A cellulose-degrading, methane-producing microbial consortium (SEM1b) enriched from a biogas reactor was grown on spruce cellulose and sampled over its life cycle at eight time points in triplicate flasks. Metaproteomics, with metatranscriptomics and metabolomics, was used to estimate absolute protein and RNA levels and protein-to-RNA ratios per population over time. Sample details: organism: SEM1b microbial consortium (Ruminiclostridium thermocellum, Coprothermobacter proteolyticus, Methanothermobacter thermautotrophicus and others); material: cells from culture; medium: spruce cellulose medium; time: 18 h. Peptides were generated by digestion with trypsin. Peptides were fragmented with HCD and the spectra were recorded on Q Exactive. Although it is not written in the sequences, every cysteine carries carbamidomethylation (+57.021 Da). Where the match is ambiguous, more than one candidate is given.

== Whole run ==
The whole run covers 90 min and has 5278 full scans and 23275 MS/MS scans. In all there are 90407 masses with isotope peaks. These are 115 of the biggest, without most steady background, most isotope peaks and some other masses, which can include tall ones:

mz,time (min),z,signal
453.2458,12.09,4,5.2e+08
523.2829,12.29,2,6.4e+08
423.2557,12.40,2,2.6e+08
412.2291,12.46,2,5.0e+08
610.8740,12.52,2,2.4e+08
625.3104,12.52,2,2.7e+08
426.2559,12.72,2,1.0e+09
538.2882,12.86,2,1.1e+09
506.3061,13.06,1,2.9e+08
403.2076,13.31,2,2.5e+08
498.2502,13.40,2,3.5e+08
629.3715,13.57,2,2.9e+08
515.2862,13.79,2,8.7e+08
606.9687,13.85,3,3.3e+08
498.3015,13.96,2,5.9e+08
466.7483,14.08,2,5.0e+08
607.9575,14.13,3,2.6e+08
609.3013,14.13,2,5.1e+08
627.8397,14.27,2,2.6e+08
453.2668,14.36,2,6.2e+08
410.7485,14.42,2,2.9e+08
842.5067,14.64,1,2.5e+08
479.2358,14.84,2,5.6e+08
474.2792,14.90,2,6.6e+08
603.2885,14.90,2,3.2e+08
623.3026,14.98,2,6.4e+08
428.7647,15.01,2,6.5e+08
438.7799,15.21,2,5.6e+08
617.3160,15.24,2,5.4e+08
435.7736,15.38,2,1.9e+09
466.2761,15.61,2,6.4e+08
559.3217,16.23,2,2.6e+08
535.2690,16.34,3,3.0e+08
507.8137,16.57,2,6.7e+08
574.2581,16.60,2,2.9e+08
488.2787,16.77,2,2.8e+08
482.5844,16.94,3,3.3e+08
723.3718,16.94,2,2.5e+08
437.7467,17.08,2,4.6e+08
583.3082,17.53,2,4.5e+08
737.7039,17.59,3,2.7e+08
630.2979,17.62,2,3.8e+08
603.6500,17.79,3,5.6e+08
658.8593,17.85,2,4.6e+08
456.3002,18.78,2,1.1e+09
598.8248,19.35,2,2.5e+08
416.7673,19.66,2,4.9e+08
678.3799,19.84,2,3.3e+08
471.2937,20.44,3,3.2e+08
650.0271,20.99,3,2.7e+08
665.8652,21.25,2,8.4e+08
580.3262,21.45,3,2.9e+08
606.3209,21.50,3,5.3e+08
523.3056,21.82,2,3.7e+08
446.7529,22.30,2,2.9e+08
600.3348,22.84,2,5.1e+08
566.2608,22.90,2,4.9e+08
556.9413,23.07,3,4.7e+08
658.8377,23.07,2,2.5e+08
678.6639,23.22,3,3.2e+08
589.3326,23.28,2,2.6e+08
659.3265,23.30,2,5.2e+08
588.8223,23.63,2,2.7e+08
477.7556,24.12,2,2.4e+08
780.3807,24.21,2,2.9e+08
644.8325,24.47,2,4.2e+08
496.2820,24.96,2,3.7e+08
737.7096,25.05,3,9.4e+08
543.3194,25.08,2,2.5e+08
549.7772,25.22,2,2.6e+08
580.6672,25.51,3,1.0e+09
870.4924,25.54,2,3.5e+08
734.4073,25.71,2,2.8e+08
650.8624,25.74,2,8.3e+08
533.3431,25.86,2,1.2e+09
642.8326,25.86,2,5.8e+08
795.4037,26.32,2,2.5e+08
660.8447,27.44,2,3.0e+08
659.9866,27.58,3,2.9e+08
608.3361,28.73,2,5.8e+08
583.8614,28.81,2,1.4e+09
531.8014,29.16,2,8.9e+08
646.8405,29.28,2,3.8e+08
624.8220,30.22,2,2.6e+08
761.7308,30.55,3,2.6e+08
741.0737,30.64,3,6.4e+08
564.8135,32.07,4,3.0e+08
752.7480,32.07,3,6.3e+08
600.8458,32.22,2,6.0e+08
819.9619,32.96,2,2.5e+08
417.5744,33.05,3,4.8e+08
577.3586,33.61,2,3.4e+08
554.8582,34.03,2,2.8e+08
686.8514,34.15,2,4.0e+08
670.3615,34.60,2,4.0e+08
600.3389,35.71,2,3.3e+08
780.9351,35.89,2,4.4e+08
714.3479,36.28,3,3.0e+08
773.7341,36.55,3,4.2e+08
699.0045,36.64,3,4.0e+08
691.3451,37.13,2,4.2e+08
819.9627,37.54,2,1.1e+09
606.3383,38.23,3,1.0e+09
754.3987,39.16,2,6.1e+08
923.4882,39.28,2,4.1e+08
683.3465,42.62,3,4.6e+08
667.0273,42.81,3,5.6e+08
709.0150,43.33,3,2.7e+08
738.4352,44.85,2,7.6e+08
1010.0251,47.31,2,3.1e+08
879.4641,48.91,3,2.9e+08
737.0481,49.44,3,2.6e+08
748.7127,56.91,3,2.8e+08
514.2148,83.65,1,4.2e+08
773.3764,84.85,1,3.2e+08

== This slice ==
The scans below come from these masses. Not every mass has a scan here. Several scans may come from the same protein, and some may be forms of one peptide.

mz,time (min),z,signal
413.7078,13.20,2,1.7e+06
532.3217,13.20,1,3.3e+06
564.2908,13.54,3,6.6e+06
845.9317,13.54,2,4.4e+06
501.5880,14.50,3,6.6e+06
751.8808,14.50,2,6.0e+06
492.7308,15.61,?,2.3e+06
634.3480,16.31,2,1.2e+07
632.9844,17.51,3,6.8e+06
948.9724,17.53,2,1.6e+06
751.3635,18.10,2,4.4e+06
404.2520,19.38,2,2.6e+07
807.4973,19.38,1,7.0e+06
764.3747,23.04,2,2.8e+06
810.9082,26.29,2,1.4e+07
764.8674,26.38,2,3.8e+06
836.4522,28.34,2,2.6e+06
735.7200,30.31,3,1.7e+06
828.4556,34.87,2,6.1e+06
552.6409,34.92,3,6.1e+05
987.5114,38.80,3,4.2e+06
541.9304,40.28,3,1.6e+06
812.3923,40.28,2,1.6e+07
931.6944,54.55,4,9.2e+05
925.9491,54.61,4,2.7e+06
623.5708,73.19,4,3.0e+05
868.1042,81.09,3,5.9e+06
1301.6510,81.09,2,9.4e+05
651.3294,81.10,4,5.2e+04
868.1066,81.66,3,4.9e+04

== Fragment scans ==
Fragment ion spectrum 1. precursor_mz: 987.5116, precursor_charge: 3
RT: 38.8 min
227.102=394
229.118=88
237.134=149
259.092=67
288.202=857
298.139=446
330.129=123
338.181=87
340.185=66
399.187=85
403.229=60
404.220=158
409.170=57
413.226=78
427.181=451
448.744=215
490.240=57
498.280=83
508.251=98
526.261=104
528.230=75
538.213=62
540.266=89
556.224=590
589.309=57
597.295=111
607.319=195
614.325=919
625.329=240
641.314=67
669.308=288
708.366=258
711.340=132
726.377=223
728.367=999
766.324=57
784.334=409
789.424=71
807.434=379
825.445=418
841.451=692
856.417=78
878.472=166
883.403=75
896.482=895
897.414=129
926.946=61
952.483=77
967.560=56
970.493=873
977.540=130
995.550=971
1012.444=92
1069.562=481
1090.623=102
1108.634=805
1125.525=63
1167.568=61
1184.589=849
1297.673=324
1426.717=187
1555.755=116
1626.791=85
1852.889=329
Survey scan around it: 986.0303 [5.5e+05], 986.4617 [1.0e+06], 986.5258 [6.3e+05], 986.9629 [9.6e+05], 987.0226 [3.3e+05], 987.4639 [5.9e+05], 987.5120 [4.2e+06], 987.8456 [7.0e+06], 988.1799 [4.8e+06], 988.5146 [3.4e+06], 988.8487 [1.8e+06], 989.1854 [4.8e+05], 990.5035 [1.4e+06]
Marked peaks: 728.367 y6; 995.550 b10; 614.325 y5; 896.482 b9; 970.493 y8; 288.202 y2; 1184.589 y10; 1108.634 b11; 841.451 y7; 556.224 int. PEAEE; 1069.562 y9; 427.181 int. PEAE; 298.139 int. PEA; 825.445 b8; 227.102 int. PE; 807.434 b8-H2O; 1852.889 y16; 1297.673 y11; 669.308 int. PEAEEI; 708.366 b7-H2O; 625.329 b6; 726.377 b7; 448.744 b9 2+; 607.319 b6-H2O; 1426.717 y12; 878.472 b9-H2O; 404.220 b8-H2O 2+; 237.134 b2; 711.340 y6-NH3; 977.540 b10-H2O; 330.129 int. EAE; 1555.755 y13; 597.295 y5-NH3; 526.261 b5; 1090.623 b11-H2O; 508.251 b5-H2O; 229.118 int. ID; 338.181 b3; 1626.791 y14; 498.280 b10 2+; 413.226 b8 2+; 952.483 y8-H2O; 259.092 int. EE; 340.185 int. LPE; 926.946 y16 2+; 1167.568 y10-NH3; 403.229 y3; 967.560 a10
Candidate: VHTSTVTVAVLPEAEEIDVEINPNDLR
Est. probability: 95%
Source protein: Peptide chain release factor 1 (prfA, A3DIL4, Acetivibrio thermocellus)

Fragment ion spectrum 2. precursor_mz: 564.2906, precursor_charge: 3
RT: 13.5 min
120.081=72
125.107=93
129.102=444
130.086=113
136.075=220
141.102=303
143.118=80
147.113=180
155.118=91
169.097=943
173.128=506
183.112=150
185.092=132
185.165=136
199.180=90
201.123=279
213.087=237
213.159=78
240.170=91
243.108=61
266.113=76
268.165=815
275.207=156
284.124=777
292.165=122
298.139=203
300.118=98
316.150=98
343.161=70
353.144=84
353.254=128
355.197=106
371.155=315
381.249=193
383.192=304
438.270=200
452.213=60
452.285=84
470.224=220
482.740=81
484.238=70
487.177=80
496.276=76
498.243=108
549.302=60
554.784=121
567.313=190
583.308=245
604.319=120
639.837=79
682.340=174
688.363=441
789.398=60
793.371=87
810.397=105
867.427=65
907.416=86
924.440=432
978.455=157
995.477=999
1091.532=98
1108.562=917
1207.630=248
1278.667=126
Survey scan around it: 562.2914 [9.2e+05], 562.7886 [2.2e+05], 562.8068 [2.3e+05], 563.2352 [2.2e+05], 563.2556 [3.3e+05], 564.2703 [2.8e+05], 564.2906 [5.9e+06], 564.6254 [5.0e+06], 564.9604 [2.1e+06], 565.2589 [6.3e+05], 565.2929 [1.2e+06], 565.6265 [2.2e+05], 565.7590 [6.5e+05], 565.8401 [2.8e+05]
Marked peaks: 995.477 y8; 169.097 int. PA; 1108.562 y9; 268.165 int. PAV; 284.124 int. DPA; 173.128 a2; 129.102 y1-H2O; 688.363 y12 2+; 924.440 y7; 371.155 int. SDPA; 383.192 int. DPAV; 141.102 int. PA-CO; 201.123 b2; 1207.630 y10; 583.308 b6; 213.087 int. DP; 136.075 imm. Y; 298.139 b3-H2O; 438.270 y3; 381.249 int. PAVI; 567.313 y4; 147.113 y1; 682.340 y5; 978.455 y8-NH3; 275.207 y2; 183.112 b2-H2O; 185.165 int. VI-CO; 185.092 int. DP-CO; 1278.667 y11; 292.165 int. YK; 554.784 y9 2+; 604.319 y10 2+; 130.086 y1-NH3; 498.243 y8 2+; 810.397 y6; 1091.532 y9-NH3; 300.118 int. SDP; 316.150 b3; 793.371 y6-NH3; 907.416 y7-NH3; 452.285 int. PAVIA; 487.177 int. NQDE; 639.837 y11 2+; 213.159 int. VI; 484.238 b5; 243.108 int. NQ; 549.302 y4-H2O; 789.398 y14 2+
Candidate: LSDPAVIANQDEYKK
Est. probability: 99%
Source protein: Peptide chain release factor 1 (prfA, A3DIL4, Acetivibrio thermocellus)

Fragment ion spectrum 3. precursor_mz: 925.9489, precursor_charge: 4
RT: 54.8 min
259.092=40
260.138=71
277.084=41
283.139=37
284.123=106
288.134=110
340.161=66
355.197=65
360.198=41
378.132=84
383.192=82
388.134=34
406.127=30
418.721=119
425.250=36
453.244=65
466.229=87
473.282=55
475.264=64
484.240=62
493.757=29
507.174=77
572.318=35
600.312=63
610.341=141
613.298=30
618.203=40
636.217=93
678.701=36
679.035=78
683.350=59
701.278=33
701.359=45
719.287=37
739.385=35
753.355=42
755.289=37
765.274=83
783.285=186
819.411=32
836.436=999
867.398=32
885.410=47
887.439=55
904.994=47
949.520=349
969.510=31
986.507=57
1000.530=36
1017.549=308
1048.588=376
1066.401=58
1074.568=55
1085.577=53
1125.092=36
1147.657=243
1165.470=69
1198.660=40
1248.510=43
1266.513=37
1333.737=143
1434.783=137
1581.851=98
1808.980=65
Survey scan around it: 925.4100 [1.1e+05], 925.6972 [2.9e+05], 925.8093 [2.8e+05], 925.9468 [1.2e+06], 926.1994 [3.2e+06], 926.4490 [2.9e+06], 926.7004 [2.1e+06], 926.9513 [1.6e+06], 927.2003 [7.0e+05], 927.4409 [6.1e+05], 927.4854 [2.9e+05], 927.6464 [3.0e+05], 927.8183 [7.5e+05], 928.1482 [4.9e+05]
Marked peaks: nothing assigned
Candidate: not identified

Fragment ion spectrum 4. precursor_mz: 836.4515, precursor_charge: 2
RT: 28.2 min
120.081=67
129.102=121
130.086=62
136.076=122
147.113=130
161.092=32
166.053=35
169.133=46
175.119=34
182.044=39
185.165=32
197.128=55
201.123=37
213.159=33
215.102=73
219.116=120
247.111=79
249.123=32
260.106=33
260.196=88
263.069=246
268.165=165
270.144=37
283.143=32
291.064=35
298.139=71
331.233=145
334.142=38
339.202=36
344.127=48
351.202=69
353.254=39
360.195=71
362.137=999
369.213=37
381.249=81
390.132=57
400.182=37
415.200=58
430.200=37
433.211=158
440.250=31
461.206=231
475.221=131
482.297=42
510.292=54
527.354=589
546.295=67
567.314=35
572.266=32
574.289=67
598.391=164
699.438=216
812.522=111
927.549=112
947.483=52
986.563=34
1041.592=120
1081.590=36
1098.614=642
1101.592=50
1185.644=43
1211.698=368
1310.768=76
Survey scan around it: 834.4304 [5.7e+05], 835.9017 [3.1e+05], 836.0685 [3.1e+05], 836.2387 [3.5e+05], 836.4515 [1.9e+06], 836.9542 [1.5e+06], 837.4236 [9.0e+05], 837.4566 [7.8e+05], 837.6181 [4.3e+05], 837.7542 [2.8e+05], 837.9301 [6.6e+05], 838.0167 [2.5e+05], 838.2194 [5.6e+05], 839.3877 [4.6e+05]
Marked peaks: 362.137 b3; 1098.614 y11; 527.354 y5; 1211.698 y12; 263.069 int. DM[+15.9949]; 461.206 b4; 699.438 y7; 268.165 int. APV; 598.391 y6; 433.211 a4; 331.233 y3; 475.221 int. DM[+15.9949]VL; 147.113 y1; 129.102 y1-H2O; 1041.592 y10; 219.116 int. M[+15.9949]V-CO; 927.549 y9; 812.522 y8; 260.196 y2; 381.249 int. PVAI; 247.111 int. M[+15.9949]V; 1310.768 y13; 215.102 b2; 360.195 int. M[+15.9949]VL; 298.139 b3-CH4SO; 574.289 b5; 546.295 a5; 130.086 y1-NH3; 197.128 int. PV; 510.292 b5-CH4SO; 344.127 b3-H2O; 169.133 int. PV-CO; 334.142 a3; 270.144 int. TAP; 400.182 int. LGND; 369.213 int. TAPV; 1081.590 y11-NH3; 339.202 int. APVA; 567.314 b6-CH4SO; 213.159 int. VL; 185.165 int. VL-CO
Candidate: VDM[+15.9949]VLGNDITAPVAIK
Est. probability: 99%
Source protein: 3-isopropylmalate dehydratase large subunit (leuC, L7VPK0, Thermoclostridium stercorarium)

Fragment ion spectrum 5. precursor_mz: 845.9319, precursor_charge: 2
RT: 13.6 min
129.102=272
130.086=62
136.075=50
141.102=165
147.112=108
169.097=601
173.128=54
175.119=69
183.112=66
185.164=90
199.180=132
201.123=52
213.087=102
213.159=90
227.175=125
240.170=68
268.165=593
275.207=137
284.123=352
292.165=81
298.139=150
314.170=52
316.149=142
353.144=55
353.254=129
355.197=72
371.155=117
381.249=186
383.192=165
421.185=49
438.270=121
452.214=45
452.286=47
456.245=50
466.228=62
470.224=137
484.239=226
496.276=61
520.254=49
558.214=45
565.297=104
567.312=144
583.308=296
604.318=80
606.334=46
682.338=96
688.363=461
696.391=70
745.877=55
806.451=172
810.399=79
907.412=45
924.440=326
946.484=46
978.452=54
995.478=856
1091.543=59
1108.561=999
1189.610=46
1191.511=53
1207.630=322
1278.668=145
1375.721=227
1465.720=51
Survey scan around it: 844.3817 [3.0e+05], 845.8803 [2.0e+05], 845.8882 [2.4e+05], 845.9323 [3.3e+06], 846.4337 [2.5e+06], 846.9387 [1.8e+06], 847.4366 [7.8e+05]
Same neutral mass as scan 2, in a different charge state and at about the same time. Shared peaks include scan 2's y6, y7, y8, y9, y10, y10 2+, y11 and y12 2+.
Marked peaks: 1108.561 y9; 995.478 y8; 169.097 int. PA; 268.165 int. PAV; 688.363 y12 2+; 284.123 int. DPA; 924.440 y7; 1207.630 y10; 583.308 b6; 129.102 y1-H2O; 1375.721 y12; 484.239 b5; 381.249 int. PAVI; 383.192 int. DPAV; 141.102 int. PA-CO; 298.139 b3-H2O; 1278.668 y11; 567.312 y4; 316.149 b3; 275.207 y2; 438.270 y3; 371.155 int. SDPA; 147.112 y1; 565.297 b6-H2O; 213.087 int. DP; 682.338 y5; 213.159 int. VI; 185.164 int. VI-CO; 292.165 int. YK; 604.318 y10 2+; 810.399 y6; 696.391 b7; 183.112 b2-H2O; 466.228 b5-H2O; 130.086 y1-NH3; 1091.543 y9-NH3; 745.877 y13 2+; 173.128 a2; 978.452 y8-NH3; 201.123 b2; 136.075 imm. Y; 456.245 a5; 452.286 int. PAVIA; 1189.610 y10-H2O; 907.412 y7-NH3
Candidate: LSDPAVIANQDEYKK
Est. probability: 99%
Source protein: Peptide chain release factor 1 (prfA, A3DIL4, Acetivibrio thermocellus)

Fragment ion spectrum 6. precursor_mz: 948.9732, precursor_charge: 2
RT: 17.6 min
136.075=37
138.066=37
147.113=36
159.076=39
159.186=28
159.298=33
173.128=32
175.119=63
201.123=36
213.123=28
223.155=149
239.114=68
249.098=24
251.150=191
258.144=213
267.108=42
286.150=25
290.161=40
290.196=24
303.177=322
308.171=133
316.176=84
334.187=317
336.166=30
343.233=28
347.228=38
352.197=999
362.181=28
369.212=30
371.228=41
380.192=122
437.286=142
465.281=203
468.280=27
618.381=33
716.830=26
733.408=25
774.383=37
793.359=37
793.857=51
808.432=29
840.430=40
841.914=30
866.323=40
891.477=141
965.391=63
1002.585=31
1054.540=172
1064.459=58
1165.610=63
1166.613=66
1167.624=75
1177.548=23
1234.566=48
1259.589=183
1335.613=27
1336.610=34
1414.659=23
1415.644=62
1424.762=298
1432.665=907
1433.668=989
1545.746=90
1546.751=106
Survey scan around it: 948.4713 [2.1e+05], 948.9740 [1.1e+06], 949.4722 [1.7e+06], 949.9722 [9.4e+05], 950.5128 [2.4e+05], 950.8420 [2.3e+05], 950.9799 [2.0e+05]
Marked peaks: 352.197 b3; 1433.668 y12 isotope; 1432.665 y12; 303.177 y2; 334.187 b3-H2O; 465.281 b4; 251.150 int. HL; 223.155 int. HL-CO; 437.286 a4; 1546.751 y13 isotope; 1545.746 y13; 239.114 int. TH; 965.391 y7; 175.119 y1; 1415.644 y12-NH3; 1064.459 y8; 1234.566 y10; 371.228 int. TGLV; 866.323 y6; 159.076 int. TG; 1336.610 y11 isotope; 841.914 y14 2+; 369.212 int. LPTG; 1335.613 y11; 468.280 int. PTGLV; 716.830 y12 2+; 286.150 y2-NH3; 1177.548 y9; 1414.659 y12-H2O
Candidate: ITHLPTGLVVCCQDQR
Est. probability: 99%
Source protein: Peptide chain release factor 1 (prfA, A3DIL4, Acetivibrio thermocellus)

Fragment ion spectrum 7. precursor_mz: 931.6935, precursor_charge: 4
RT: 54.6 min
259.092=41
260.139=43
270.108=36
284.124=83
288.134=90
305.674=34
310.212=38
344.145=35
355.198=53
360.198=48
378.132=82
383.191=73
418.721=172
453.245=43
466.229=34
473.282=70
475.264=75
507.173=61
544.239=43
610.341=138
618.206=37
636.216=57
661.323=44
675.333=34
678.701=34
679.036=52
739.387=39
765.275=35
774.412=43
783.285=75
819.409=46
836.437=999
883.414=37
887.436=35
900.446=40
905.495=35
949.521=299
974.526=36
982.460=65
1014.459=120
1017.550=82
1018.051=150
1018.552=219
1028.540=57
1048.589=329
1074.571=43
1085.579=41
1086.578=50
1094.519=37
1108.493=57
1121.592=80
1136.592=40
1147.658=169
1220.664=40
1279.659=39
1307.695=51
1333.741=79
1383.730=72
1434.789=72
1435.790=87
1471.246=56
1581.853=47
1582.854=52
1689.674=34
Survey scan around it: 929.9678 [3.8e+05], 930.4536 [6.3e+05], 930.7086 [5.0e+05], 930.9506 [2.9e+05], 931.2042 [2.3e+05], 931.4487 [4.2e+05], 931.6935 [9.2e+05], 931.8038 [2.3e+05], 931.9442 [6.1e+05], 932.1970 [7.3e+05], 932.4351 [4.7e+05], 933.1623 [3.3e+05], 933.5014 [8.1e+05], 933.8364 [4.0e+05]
Marked peaks: 544.239 b5-H2O; 675.333 b6
Candidate: EGLFDIFIEAGCAVSTPTCGPCLGGHMGILAEGER at M+2
Est. probability: 25%
Other contenders: M[+15.9949]VMEFGMSENIGPMTLGHKQEEVFLGRDLAQGR (prob. 10%); something else (prob. 65%)
The fragments do not clearly separate these candidates.
Source protein: 3-isopropylmalate dehydratase large subunit (leuC, L7VPK0, Thermoclostridium stercorarium), if the peptide is right

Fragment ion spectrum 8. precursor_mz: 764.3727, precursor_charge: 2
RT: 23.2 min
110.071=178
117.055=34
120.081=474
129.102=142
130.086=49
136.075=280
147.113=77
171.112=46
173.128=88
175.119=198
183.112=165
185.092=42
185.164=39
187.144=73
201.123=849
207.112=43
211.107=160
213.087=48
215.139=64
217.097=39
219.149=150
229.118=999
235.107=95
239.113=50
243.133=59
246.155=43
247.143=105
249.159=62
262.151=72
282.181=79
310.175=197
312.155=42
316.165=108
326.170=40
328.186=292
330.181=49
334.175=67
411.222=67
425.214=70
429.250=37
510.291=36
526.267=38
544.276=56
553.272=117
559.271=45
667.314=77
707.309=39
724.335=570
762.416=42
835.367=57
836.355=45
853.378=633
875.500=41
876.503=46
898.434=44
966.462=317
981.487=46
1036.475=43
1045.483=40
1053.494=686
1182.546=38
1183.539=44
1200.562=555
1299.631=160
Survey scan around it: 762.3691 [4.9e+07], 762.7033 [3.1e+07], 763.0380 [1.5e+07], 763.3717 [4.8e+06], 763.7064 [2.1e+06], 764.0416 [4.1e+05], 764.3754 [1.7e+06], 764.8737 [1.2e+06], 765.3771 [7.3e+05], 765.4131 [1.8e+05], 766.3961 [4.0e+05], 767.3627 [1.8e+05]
Marked peaks: 229.118 b2; 201.123 a2; 1053.494 y10; 853.378 y8; 724.335 y7; 1200.562 y11; 120.081 imm. F; 966.462 y9; 328.186 b3; 136.075 imm. Y; 175.119 y1; 310.175 b3-H2O; 211.107 b2-H2O; 1299.631 y12; 219.149 int. VF-CO; 553.272 y5; 316.165 int. VFS-H2O; 247.143 int. VF; 235.107 int. FS; 667.314 y6; 262.151 y2; 425.214 y3; 334.175 int. VFS; 215.139 int. IE-CO; 243.133 int. IE; 835.367 y8-H2O; 544.276 b5-H2O; 836.355 y8-NH3; 1183.539 y11-NH3; 207.112 int. FS-CO; 1036.475 y10-NH3; 707.309 y7-NH3; 217.097 int. FS-H2O; 1182.546 y11-H2O
Candidate: EVVFSIEGNGAYSR
Est. probability: 99%
Source protein: Peptide chain release factor 1 (prfA, A3DIL4, Acetivibrio thermocellus)

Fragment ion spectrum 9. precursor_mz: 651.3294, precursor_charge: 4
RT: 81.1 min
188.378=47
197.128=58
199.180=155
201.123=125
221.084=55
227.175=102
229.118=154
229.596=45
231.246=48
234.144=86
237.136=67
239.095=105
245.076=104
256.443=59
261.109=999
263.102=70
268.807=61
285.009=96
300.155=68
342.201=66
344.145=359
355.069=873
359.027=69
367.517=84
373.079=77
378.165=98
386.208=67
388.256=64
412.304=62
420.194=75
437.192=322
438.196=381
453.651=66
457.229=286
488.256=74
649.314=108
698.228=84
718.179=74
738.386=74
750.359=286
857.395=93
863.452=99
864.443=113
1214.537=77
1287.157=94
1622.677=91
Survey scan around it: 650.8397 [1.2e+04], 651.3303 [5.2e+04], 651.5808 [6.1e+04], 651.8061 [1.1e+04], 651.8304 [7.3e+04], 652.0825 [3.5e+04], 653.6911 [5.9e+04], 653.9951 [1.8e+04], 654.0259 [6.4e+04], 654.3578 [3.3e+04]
Marked peaks: 344.145 b3; 457.229 b4; 750.359 y7; 229.118 b2; 201.123 a2; 649.314 y6; 863.452 y8; 857.395 b8; 234.144 y2; 1214.537 b11; 300.155 int. IDA; 342.201 int. DIL
Candidate: IDDILDGDIDEIIDALITTDQASK
Est. probability: 90%
Source protein: Peptide chain release factor 1 (prfA, A3DIL4, Acetivibrio thermocellus)

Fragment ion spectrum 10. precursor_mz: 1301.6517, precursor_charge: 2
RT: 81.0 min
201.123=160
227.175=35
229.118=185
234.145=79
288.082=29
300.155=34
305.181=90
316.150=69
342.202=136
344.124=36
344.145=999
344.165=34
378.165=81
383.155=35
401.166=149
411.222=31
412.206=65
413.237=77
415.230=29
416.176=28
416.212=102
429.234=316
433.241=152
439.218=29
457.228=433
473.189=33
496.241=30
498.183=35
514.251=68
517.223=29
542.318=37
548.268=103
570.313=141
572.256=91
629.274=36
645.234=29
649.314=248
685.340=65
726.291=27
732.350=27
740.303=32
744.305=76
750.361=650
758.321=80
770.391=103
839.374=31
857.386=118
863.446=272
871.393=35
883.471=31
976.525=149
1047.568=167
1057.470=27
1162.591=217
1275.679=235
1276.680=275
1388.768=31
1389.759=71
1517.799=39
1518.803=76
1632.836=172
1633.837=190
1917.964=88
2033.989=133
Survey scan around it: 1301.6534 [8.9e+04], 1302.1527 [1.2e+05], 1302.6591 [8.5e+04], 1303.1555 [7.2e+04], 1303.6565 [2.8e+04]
Same neutral mass as scan 9, in a different charge state and at about the same time. Shared peaks include that scan's b2, b3, b4, b8, y2, y6, y7 and y8.
Marked peaks: 344.145 b3; 750.361 y7; 457.228 b4; 429.234 a4; 1276.680 y12 isotope; 863.446 y8; 649.314 y6; 1275.679 y12; 1162.591 y11; 1633.837 y15 isotope; 229.118 b2; 1632.836 y15; 1047.568 y10; 201.123 a2; 433.241 y4; 401.166 int. LDGD; 976.525 y9; 570.313 b5; 342.202 int. DIL; 857.386 b8; 548.268 y5; 416.212 y4-NH3; 305.181 y3; 1917.964 y18; 234.145 y2; 413.237 int. IIDA; 316.150 a3; 685.340 b6; 1517.799 y14; 542.318 a5; 227.175 int. IL; 300.155 int. IDA; 473.189 int. DIDE; 1388.768 y13; 839.374 b8-H2O; 439.218 b4-H2O; 415.230 y4-H2O; 288.082 int. DGD; 416.176 int. TDQA; 732.350 y7-H2O
Candidate: IDDILDGDIDEIIDALITTDQASK
Est. probability: 99%
Source protein: Peptide chain release factor 1 (prfA, A3DIL4, Acetivibrio thermocellus)

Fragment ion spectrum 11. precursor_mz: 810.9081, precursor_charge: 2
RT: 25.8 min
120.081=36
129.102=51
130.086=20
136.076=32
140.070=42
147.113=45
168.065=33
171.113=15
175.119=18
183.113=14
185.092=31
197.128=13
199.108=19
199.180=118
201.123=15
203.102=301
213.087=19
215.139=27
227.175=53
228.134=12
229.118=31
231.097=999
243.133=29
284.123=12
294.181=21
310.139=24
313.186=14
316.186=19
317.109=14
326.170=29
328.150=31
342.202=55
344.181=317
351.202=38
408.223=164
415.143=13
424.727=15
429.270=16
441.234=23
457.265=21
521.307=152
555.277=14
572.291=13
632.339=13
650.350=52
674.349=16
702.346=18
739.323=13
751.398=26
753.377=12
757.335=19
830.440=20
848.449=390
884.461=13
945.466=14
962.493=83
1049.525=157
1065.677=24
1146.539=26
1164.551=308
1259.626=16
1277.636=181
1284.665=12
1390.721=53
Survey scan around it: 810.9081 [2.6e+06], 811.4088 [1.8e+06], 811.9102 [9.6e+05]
Marked peaks: 231.097 b2; 848.449 y8; 344.181 b3; 1164.551 y11; 203.102 a2; 1277.636 y12; 408.223 y4; 1049.525 y10; 521.307 y5; 199.180 int. IL-CO; 962.493 y9; 342.202 int. ILD; 1390.721 y13; 227.175 int. IL; 650.350 y6; 129.102 y1-H2O; 147.113 y1; 351.202 y3; 120.081 imm. F; 229.118 int. LD; 328.150 int. PTE; 326.170 b3-H2O; 243.133 int. EI; 215.139 int. EI-CO; 751.398 y7; 1146.539 y11-H2O; 310.139 int. PTE-H2O; 441.234 int. PTEI; 457.265 b4; 294.181 y2; 130.086 y1-NH3; 830.440 y8-H2O; 213.087 b2-H2O; 316.186 a3; 199.108 int. PT; 1259.626 y12-H2O; 429.270 a4; 424.727 y8 2+; 201.123 int. LD-CO; 171.113 int. IG; 555.277 int. PTEIGG; 317.109 int. DSN; 945.466 y9-NH3; 632.339 y6-H2O; 572.291 b5; 228.134 int. IGG
Candidate: TEILDSNPTEIGGFK
Est. probability: 99%
Source protein: Peptide chain release factor 1 (prfA, A3DIL4, Acetivibrio thermocellus)

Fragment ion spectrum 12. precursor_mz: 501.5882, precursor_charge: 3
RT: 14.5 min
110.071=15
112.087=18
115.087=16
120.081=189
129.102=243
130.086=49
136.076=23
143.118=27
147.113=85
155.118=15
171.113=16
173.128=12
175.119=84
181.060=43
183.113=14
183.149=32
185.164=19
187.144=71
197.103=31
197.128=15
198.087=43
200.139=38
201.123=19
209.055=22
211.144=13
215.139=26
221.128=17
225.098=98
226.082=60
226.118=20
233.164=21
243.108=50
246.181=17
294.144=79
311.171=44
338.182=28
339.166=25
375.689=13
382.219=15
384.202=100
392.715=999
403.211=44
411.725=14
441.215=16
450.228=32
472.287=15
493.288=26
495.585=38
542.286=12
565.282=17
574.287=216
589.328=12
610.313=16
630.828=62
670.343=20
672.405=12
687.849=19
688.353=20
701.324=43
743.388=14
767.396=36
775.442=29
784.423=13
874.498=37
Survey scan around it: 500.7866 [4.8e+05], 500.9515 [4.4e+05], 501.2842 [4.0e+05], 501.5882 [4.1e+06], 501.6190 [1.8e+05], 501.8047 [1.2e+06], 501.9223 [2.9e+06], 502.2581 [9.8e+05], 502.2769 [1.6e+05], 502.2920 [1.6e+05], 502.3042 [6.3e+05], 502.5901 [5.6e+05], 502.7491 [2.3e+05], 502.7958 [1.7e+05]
Marked peaks: 392.715 y6 2+; 574.287 y9 2+; 120.081 imm. F; 384.202 y6-NH3 2+; 225.098 b2-H2O; 175.119 y1; 630.828 y10 2+; 226.082 b2-NH3; 243.108 b2; 403.211 y3; 701.324 b6-H2O; 495.585 precursor-H2O 3+; 767.396 y6-NH3; 450.228 y7 2+; 338.182 b3-H2O; 339.166 b3-NH3; 688.353 y11 2+ isotope; 670.343 y5-NH3; 226.118 int. PQ; 687.849 y11 2+; 112.087 imm. R-NH3; 565.282 y9-H2O 2+; 610.313 int. PQRPM; 382.219 int. PQR; 784.423 y6; 542.286 y4-NH3
Candidate: QNIFTDPQRPMR
Est. probability: 99%
Source protein: Corrinoid/iron-sulfur protein large subunit (acsC, F4LVQ0, Tepidanaerobacter acetatoxydans)

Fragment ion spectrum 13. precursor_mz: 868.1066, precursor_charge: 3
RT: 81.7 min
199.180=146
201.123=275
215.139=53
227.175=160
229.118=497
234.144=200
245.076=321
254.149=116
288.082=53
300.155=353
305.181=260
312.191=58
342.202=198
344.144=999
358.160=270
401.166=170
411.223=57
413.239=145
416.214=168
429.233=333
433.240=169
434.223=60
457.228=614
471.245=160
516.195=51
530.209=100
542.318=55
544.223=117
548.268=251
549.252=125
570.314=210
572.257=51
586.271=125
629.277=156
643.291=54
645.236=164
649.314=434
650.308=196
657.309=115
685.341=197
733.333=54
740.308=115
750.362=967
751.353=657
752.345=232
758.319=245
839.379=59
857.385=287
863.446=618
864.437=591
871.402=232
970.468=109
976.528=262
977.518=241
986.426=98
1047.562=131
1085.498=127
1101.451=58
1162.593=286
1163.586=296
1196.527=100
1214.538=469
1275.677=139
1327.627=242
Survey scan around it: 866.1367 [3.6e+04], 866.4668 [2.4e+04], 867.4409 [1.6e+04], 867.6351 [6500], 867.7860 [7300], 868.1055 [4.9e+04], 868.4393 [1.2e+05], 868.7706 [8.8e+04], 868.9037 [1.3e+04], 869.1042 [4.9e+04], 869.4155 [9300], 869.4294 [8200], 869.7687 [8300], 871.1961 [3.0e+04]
The same neutral mass as scan 10, in a different charge state. The peaks in common include scan 10's y5, y6, y7, y8, y9, y10, y11 and y12.
Marked peaks: 344.144 b3; 750.362 y7; 863.446 y8; 457.228 b4; 229.118 b2; 1214.538 b11; 649.314 y6; 300.155 int. IDA; 429.233 a4; 245.076 int. DE; 1163.586 y11 isotope; 857.385 b8; 1162.593 y11; 201.123 a2; 358.160 int. IDE; 976.528 y9; 305.181 y3; 548.268 y5; 1327.627 b12; 570.314 b5; 234.144 y2; 342.202 int. DIL; 685.341 b6; 401.166 int. LDGD; 433.240 y4; 416.214 y4-NH3; 227.175 int. IL; 471.245 int. IDEI; 199.180 int. IL-CO; 413.239 int. IIDA; 1275.677 y12; 1047.562 y10; 1085.498 b10; 970.468 b9; 1196.527 b11-H2O; 839.379 b8-H2O; 542.318 a5; 733.333 y7-NH3; 288.082 int. DGD; 215.139 int. IT
Candidate: IDDILDGDIDEIIDALITTDQASK
Est. probability: 99%
Source protein: Peptide chain release factor 1 (prfA, A3DIL4, Acetivibrio thermocellus)

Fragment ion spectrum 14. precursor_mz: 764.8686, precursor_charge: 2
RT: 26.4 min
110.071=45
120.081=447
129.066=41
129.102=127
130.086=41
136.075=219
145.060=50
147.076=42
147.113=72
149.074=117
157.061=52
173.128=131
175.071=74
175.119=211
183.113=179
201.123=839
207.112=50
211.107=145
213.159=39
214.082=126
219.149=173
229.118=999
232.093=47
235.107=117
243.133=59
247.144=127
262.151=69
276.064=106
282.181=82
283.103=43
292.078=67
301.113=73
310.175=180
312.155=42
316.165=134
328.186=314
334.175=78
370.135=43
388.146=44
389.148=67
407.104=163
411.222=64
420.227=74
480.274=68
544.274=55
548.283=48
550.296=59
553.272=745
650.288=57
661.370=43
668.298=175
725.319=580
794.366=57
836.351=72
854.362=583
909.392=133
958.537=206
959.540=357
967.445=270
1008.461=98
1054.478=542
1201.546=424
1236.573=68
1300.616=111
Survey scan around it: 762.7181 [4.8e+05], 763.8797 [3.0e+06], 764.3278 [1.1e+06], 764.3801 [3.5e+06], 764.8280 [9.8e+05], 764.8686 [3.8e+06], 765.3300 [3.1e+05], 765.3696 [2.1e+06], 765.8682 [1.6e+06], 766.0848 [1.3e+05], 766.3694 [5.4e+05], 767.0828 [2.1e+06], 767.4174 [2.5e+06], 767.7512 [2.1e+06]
Compared with scan 8, this peptide measures about 0.99 Da heavier. The peaks in common include that scan's b2, b3, y1, y2 and y5. Shifted by that mass: that scan's y6 to 668.298, y7 to 725.319, y8 to 854.362, y9 to 967.445, y10 to 1054.478.
Marked peaks: 229.118 b2; 201.123 a2; 553.272 y5; 854.362 y8; 725.319 y7; 1054.478 y10; 120.081 imm. F; 1201.546 y11; 328.186 b3; 967.445 y9; 136.075 imm. Y; 175.119 y1; 310.175 b3-H2O; 668.298 y6; 219.149 int. VF-CO; 211.107 b2-H2O; 316.165 int. VFS-H2O; 247.144 int. VF; 235.107 int. FS; 1300.616 y12; 334.175 int. VFS; 301.113 int. GN[+0.9840]GA; 836.351 y8-H2O; 262.151 y2; 243.133 int. IE; 650.288 y6-H2O; 544.274 b5-H2O; 207.112 int. FS-CO; 129.066 int. GA
Candidate: EVVFSIEGN[+0.9840]GAYSR
Est. probability: 99%
Source protein: Peptide chain release factor 1 (prfA, A3DIL4, Acetivibrio thermocellus)

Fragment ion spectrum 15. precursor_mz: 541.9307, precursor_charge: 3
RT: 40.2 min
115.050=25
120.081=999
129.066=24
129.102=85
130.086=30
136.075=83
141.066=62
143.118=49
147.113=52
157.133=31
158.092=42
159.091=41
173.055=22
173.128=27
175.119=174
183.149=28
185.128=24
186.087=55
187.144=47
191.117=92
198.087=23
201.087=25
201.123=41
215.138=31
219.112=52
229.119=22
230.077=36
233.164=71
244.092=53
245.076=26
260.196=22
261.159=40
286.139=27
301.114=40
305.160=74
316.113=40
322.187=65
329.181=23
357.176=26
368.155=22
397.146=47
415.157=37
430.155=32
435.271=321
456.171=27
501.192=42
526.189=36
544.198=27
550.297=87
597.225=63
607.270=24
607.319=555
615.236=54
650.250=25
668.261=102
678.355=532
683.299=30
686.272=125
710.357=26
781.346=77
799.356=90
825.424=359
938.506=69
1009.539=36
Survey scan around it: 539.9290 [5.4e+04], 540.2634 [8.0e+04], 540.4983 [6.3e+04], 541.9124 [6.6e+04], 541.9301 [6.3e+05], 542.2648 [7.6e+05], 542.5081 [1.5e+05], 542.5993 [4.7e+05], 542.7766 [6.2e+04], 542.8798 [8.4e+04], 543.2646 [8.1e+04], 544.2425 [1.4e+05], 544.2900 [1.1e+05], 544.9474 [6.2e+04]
Marked peaks: 120.081 imm. F; 607.319 y5; 678.355 y6; 825.424 y7; 435.271 y3; 175.119 y1; 686.272 b9; 668.261 b9-H2O; 191.117 int. FA-CO; 799.356 b10; 550.297 y4; 781.346 b10-H2O; 305.160 y2-NH3; 233.164 int. LF-CO; 938.506 y8; 322.187 y2; 597.225 b8-H2O; 186.087 b3; 615.236 b8; 244.092 int. AGD; 219.112 int. FA; 397.146 b6-H2O; 158.092 a3; 201.123 int. DL-CO; 316.113 int. DEA; 301.114 int. AGGD; 261.159 int. LF; 415.157 b6; 230.077 int. GGD; 526.189 b7-H2O; 1009.539 y9; 157.133 int. AL-CO; 544.198 b7; 286.139 int. GDL; 357.176 int. AGDL; 245.076 int. DE; 115.050 b2; 201.087 int. EA; 129.066 int. GA; 185.128 int. AL; 229.119 int. DL; 173.055 int. GD
Candidate: GGAGGDEAALFAGDLFR
Est. probability: 99%
Source protein: Peptide chain release factor 1 (prfA, A3DIL4, Acetivibrio thermocellus)

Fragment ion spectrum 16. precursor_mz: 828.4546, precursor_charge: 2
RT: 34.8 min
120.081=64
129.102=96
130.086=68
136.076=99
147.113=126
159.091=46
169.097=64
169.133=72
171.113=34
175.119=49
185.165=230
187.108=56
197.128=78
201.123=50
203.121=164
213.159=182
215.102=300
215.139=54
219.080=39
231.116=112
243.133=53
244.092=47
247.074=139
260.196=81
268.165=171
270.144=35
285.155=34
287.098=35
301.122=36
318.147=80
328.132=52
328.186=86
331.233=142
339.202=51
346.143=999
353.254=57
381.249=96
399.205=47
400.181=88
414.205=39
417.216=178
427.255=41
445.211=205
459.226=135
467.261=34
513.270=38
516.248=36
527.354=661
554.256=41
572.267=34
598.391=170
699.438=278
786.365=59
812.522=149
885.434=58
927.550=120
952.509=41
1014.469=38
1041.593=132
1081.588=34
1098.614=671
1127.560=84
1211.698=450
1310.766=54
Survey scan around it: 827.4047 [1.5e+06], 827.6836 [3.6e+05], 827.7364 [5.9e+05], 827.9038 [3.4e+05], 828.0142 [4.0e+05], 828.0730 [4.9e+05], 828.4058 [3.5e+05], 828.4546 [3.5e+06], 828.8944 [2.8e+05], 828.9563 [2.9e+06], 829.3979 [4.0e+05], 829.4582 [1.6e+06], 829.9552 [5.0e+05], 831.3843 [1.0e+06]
Against scan 4, this peptide measures about 15.99 Da lighter. Recurring here: that scan's y6, y7, y8, y9, y10, y11, y12 and y13. Moved by the same mass: that scan's b3 to 346.143, b4 to 445.211.
Marked peaks: 346.143 b3; 1098.614 y11; 527.354 y5; 1211.698 y12; 215.102 b2; 699.438 y7; 185.165 int. VL-CO; 445.211 b4; 213.159 int. VL; 417.216 a4; 268.165 int. APV; 598.391 y6; 203.121 int. MV-CO; 812.522 y8; 331.233 y3; 247.074 int. DM; 459.226 int. DMVL; 1041.593 y10; 147.113 y1; 927.550 y9; 231.116 int. MV; 129.102 y1-H2O; 381.249 int. PVAI; 400.181 int. LGND; 260.196 y2; 318.147 a3; 197.128 int. PV; 169.133 int. PV-CO; 130.086 y1-NH3; 169.097 int. AP; 187.108 a2; 1310.766 y13; 215.139 int. IT; 328.132 b3-H2O; 339.202 int. APVA; 219.080 int. DM-CO; 270.144 int. TAP; 287.098 int. GND; 1081.588 y11-NH3; 171.113 int. LG; 285.155 int. LGN
Candidate: VDMVLGNDITAPVAIK
Est. probability: 99%
Source protein: 3-isopropylmalate dehydratase large subunit (leuC, L7VPK0, Thermoclostridium stercorarium)

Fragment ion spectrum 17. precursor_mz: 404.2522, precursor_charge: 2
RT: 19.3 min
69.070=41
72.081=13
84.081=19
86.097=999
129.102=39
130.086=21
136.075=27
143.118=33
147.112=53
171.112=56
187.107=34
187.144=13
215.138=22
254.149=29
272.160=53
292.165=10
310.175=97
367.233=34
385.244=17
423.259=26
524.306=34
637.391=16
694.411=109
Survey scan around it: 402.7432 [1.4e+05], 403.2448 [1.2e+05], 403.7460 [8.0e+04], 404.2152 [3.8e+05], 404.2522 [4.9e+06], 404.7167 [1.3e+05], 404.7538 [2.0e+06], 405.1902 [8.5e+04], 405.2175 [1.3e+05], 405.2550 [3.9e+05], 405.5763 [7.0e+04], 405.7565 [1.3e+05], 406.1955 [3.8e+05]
Marked peaks: 86.097 imm. L/I; 694.411 y6; 310.175 y2; 171.112 b2; 272.160 int. GLT; 147.112 y1; 129.102 y1-H2O; 524.306 y4; 367.233 b4-H2O; 143.118 a2; 254.149 int. GLT-H2O; 136.075 imm. Y; 423.259 y3; 215.138 int. LT; 130.086 y1-NH3; 84.081 imm. K-NH3; 385.244 b4; 637.391 y5; 187.144 int. LT-CO; 292.165 y2-H2O
Candidate: IGLTLYK
Est. probability: 99%
Source protein: Peptide chain release factor 1 (prfA, A3DIL4, Acetivibrio thermocellus)

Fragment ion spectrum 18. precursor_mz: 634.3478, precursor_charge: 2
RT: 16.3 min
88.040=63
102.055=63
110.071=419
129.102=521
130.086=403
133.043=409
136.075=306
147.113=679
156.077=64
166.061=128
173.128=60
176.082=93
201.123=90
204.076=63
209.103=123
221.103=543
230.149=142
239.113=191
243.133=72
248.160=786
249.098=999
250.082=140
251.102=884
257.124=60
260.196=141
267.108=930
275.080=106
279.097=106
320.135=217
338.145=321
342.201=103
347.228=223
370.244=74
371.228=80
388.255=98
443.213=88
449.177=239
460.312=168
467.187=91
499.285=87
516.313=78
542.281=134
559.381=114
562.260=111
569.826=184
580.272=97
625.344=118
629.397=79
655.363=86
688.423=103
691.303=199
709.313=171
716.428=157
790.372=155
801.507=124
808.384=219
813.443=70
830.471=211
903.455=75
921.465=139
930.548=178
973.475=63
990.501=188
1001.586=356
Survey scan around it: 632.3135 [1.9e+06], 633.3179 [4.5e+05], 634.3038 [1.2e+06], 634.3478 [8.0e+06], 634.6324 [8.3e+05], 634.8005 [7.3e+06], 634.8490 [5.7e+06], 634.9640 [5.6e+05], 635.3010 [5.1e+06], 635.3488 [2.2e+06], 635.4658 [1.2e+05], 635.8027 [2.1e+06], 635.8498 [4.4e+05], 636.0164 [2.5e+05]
Marked peaks: 249.098 b2-H2O; 267.108 b2; 248.160 y2; 147.113 y1; 129.102 y1-H2O; 110.071 imm. H; 130.086 y1-NH3; 1001.586 y9; 338.145 b3; 449.177 b4-H2O; 347.228 y3; 808.384 b7; 320.135 b3-H2O; 691.303 b6-H2O; 239.113 a2; 569.826 y10 2+; 930.548 y8; 709.313 b6; 460.312 y4; 790.372 b7-H2O; 230.149 y2-H2O; 921.465 b8; 801.507 y7; 209.103 int. HA; 625.344 precursor-H2O 2+; 559.381 y5; 562.260 b5-H2O; 342.201 int. LEV; 688.423 y6; 580.272 b5; 467.187 b4; 201.123 int. VT; 443.213 int. AELE; 903.455 b8-H2O; 243.133 int. EL; 102.055 a1; 173.128 int. VT-CO
Candidate: EHAELEVLVTK
Est. probability: 99%
Source protein: Peptide chain release factor 1 (prfA, A3DIL4, Acetivibrio thermocellus)

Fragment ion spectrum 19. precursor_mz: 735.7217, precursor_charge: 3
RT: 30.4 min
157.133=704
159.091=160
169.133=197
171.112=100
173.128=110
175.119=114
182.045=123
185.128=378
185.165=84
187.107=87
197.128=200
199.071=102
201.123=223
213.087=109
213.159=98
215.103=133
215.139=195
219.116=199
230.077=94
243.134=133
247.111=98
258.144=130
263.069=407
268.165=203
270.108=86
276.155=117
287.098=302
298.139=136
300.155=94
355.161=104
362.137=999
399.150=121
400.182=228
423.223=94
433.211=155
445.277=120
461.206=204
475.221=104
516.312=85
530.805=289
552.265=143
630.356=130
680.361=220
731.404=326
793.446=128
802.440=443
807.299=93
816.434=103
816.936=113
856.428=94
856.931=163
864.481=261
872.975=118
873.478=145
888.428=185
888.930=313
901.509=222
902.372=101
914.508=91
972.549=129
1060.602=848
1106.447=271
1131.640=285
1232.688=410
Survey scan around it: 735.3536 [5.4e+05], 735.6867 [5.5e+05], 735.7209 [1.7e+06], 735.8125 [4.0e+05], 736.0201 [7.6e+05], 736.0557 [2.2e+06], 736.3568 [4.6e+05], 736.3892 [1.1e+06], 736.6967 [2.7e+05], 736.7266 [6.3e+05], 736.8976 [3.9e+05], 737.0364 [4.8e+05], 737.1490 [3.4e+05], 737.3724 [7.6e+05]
Compared with scan 4, the neutral mass is about 533.25 Da heavier. The peaks in common include scan 4's b2, b3 and b4. Moved by the same mass: that scan's y1 to 680.361 (y5 here), y2 to 793.446 (y6 here), y3 to 864.481 (y7 here), y5 to 1060.602 (y9 here), y6 to 1131.640 (y10 here).
Marked peaks: 362.137 b3; 1060.602 y9; 1232.688 y11; 287.098 int. GND; 530.805 y9 2+; 1131.640 y10; 864.481 y7; 400.182 int. LGND; 680.361 y5; 461.206 b4; 268.165 int. APV; 433.211 a4; 873.478 y16 2+ isotope; 552.265 y4; 298.139 b3-CH4SO; 215.103 b2; 258.144 y2-H2O; 793.446 y6; 872.975 y16 2+; 276.155 y2; 816.936 y15 2+ isotope; 475.221 int. DM[+15.9949]VL; 816.434 y15 2+; 423.223 y3; 187.107 a2
Candidate: VDM[+15.9949]VLGNDITAPVAIKEFEK
Est. probability: 99%
Source protein: 3-isopropylmalate dehydratase large subunit (leuC, L7VPK0, Thermoclostridium stercorarium)

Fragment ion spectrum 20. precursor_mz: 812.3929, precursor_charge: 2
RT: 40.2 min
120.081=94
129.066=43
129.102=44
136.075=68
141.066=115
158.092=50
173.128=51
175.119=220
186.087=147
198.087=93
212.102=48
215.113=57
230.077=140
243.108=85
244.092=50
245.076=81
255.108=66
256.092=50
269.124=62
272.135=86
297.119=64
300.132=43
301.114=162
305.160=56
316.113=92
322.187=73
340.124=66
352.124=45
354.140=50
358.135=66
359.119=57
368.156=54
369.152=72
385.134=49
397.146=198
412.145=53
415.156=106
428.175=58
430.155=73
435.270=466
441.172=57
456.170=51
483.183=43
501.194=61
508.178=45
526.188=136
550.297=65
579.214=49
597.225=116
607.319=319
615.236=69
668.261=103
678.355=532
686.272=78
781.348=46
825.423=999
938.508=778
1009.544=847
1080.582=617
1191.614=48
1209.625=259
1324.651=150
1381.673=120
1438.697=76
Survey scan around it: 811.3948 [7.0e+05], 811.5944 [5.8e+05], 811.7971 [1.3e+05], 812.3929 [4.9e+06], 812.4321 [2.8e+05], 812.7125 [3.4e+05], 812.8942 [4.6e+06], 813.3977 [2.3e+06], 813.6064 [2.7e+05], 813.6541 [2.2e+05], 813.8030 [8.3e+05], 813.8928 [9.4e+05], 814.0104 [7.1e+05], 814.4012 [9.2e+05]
Same neutral mass as scan 15, in a different charge state and at about the same time. Shared peaks include scan 15's y2, y3, y4, y5, y6, y7, y8 and y9.
Marked peaks: 825.423 y7; 1009.544 y9; 938.508 y8; 1080.582 y10; 678.355 y6; 435.270 y3; 607.319 y5; 1209.625 y11; 175.119 y1; 397.146 b6-H2O; 301.114 int. AGGD; 1324.651 y12; 186.087 b3; 230.077 int. GGD; 526.188 b7-H2O; 1381.673 y13; 597.225 b8-H2O; 415.156 b6; 668.261 b9-H2O; 120.081 imm. F; 316.113 int. DEA; 272.135 a5; 243.108 b4; 245.076 int. DE; 686.272 b9; 1438.697 y14; 322.187 y2; 615.236 b8; 550.297 y4; 359.119 int. GGDE; 215.113 a4; 305.160 y2-NH3; 158.092 a3; 244.092 int. AGD; 1191.614 y11-H2O; 781.348 b10-H2O; 300.132 b5; 129.066 int. GA
Candidate: GGAGGDEAALFAGDLFR
Est. probability: 99%
Source protein: Peptide chain release factor 1 (prfA, A3DIL4, Acetivibrio thermocellus)

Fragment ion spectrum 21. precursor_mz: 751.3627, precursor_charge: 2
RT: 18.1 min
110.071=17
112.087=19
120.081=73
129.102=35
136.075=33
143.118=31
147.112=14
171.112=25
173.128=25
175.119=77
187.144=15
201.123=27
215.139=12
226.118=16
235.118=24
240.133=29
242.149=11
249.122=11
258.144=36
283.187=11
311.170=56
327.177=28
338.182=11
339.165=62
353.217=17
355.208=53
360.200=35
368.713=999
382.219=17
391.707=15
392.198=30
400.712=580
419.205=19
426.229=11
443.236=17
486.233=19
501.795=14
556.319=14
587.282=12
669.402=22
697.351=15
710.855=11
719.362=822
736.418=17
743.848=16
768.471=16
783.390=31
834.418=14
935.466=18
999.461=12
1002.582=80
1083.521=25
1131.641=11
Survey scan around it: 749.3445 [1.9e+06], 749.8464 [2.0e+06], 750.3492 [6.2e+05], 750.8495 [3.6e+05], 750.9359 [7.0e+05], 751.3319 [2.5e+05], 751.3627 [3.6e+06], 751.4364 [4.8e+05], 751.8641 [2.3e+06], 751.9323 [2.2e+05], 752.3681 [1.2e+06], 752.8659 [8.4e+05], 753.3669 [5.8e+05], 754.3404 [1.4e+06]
Marked peaks: 368.713 y6-CH4SO 2+; 719.362 precursor-CH4SO 2+; 400.712 y6 2+; 175.119 y1; 120.081 imm. F; 339.165 b3; 311.170 a3; 355.208 y3-CH4SO; 783.390 y6-NH3; 392.198 y6-NH3 2+; 1083.521 b9; 486.233 b4; 419.205 y3; 112.087 imm. R-NH3; 736.418 y6-CH4SO; 382.219 int. PQR; 587.282 b5; 999.461 y8-NH3
Candidate: [-17.0265]-QNIFTDPQRPM[+15.9949]R
Est. probability: 98%
Source protein: Corrinoid/iron-sulfur protein large subunit (acsC, F4LVQ0, Tepidanaerobacter acetatoxydans)

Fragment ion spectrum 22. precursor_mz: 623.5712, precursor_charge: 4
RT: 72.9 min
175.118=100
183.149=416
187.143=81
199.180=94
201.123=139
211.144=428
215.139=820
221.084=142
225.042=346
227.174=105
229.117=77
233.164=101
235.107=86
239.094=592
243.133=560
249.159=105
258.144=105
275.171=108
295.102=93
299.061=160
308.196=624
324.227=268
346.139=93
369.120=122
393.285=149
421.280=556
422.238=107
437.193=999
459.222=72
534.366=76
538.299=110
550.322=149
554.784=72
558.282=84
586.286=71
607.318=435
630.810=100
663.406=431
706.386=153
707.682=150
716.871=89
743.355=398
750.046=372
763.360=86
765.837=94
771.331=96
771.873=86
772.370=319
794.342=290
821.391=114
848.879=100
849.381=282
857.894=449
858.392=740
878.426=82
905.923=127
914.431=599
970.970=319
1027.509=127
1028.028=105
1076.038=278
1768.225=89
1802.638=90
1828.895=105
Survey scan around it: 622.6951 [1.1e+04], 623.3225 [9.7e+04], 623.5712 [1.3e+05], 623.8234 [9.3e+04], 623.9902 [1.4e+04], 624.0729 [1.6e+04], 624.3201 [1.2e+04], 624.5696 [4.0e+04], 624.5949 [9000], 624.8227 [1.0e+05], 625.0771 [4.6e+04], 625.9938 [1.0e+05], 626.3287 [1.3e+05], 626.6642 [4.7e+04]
Marked peaks: nothing assigned
Candidate: unassigned

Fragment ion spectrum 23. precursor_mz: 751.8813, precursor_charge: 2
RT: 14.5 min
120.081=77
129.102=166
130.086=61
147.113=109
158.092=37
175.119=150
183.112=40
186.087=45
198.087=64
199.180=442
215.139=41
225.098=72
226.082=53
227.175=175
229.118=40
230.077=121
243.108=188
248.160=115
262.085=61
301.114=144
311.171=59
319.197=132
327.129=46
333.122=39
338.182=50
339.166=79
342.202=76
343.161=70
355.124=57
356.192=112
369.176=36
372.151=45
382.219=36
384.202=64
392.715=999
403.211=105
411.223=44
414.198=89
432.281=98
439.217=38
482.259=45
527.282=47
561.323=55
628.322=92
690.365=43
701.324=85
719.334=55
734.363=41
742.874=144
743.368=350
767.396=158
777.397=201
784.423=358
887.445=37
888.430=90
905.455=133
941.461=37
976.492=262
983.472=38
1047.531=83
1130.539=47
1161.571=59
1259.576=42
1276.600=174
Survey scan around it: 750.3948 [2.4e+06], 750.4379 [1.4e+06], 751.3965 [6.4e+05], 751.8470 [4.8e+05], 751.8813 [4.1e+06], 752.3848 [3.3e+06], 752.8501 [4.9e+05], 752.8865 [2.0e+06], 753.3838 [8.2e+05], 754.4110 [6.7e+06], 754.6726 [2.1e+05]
The same neutral mass as scan 12, at another charge and at about the same time. Shared peaks include that scan's b2, y1, y3, y6 and y6 2+.
Marked peaks: 392.715 y6 2+; 784.423 y6; 743.368 precursor-NH3 2+; 243.108 b2; 767.396 y6-NH3; 175.119 y1; 742.874 precursor-H2O 2+; 356.192 b3; 403.211 y3; 701.324 b6-H2O; 339.166 b3-NH3; 120.081 imm. F; 225.098 b2-H2O; 384.202 y6-NH3 2+; 719.334 b6; 226.082 b2-NH3; 338.182 b3-H2O; 1130.539 y9-NH3; 983.472 y8-NH3; 158.092 y1-NH3; 382.219 int. PQR
Candidate: QNIFTDPQRPMR
Est. probability: 90%
Source protein: Corrinoid/iron-sulfur protein large subunit (acsC, F4LVQ0, Tepidanaerobacter acetatoxydans)

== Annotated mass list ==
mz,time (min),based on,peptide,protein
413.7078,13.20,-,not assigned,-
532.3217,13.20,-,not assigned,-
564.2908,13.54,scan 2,LSDPAVIANQDEYKK,prfA
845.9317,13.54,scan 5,LSDPAVIANQDEYKK,prfA
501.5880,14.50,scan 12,QNIFTDPQRPMR,acsC
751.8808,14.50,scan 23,QNIFTDPQRPMR,acsC
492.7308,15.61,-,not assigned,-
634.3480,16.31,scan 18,EHAELEVLVTK,prfA
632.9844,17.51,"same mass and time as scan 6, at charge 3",ITHLPTGLVVCCQDQR,prfA
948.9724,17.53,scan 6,ITHLPTGLVVCCQDQR,prfA
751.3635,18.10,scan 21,[-17.0265]-QNIFTDPQRPM[+15.9949]R,acsC
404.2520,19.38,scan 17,IGLTLYK,prfA
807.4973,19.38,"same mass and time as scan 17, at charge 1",IGLTLYK,prfA
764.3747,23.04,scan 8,EVVFSIEGNGAYSR,prfA
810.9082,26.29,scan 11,TEILDSNPTEIGGFK,prfA
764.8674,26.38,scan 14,EVVFSIEGN[+0.9840]GAYSR,prfA
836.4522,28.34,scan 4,VDM[+15.9949]VLGNDITAPVAIK,leuC
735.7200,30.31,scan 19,VDM[+15.9949]VLGNDITAPVAIKEFEK,leuC
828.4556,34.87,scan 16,VDMVLGNDITAPVAIK,leuC
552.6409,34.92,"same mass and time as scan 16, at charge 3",VDMVLGNDITAPVAIK,leuC
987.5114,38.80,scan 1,VHTSTVTVAVLPEAEEIDVEINPNDLR,prfA
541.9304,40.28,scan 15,GGAGGDEAALFAGDLFR,prfA
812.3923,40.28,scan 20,GGAGGDEAALFAGDLFR,prfA
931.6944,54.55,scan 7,EGLFDIFIEAGCAVSTPTCGPCLGGHMGILAEGER at M+2 (only a guess),"leuC, if the peptide is right"
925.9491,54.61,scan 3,not assigned,-
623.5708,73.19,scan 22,not assigned,-
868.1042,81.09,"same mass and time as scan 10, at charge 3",IDDILDGDIDEIIDALITTDQASK,prfA
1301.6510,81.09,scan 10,IDDILDGDIDEIIDALITTDQASK,prfA
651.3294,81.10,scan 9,IDDILDGDIDEIIDALITTDQASK,prfA
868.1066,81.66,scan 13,IDDILDGDIDEIIDALITTDQASK,prfA

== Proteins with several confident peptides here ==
- Scans 1, 2, 5, 6, 8, 9, 10, 11, 13, 14, 15, 17, 18 and 20: 9 peptides of Peptide chain release factor 1 (prfA, A3DIL4, Acetivibrio thermocellus). These scans cover residues 19-33, 37-47, 116-132, 145-173, 195-221, 244-259 and 320-350 of its 360 residues.
- Scans 4, 16 and 19: 2 peptides of 3-isopropylmalate dehydratase large subunit (leuC, L7VPK0, Thermoclostridium stercorarium). These scans cover residues 29-48 of its 421 residues. Scan 7 may belong here too.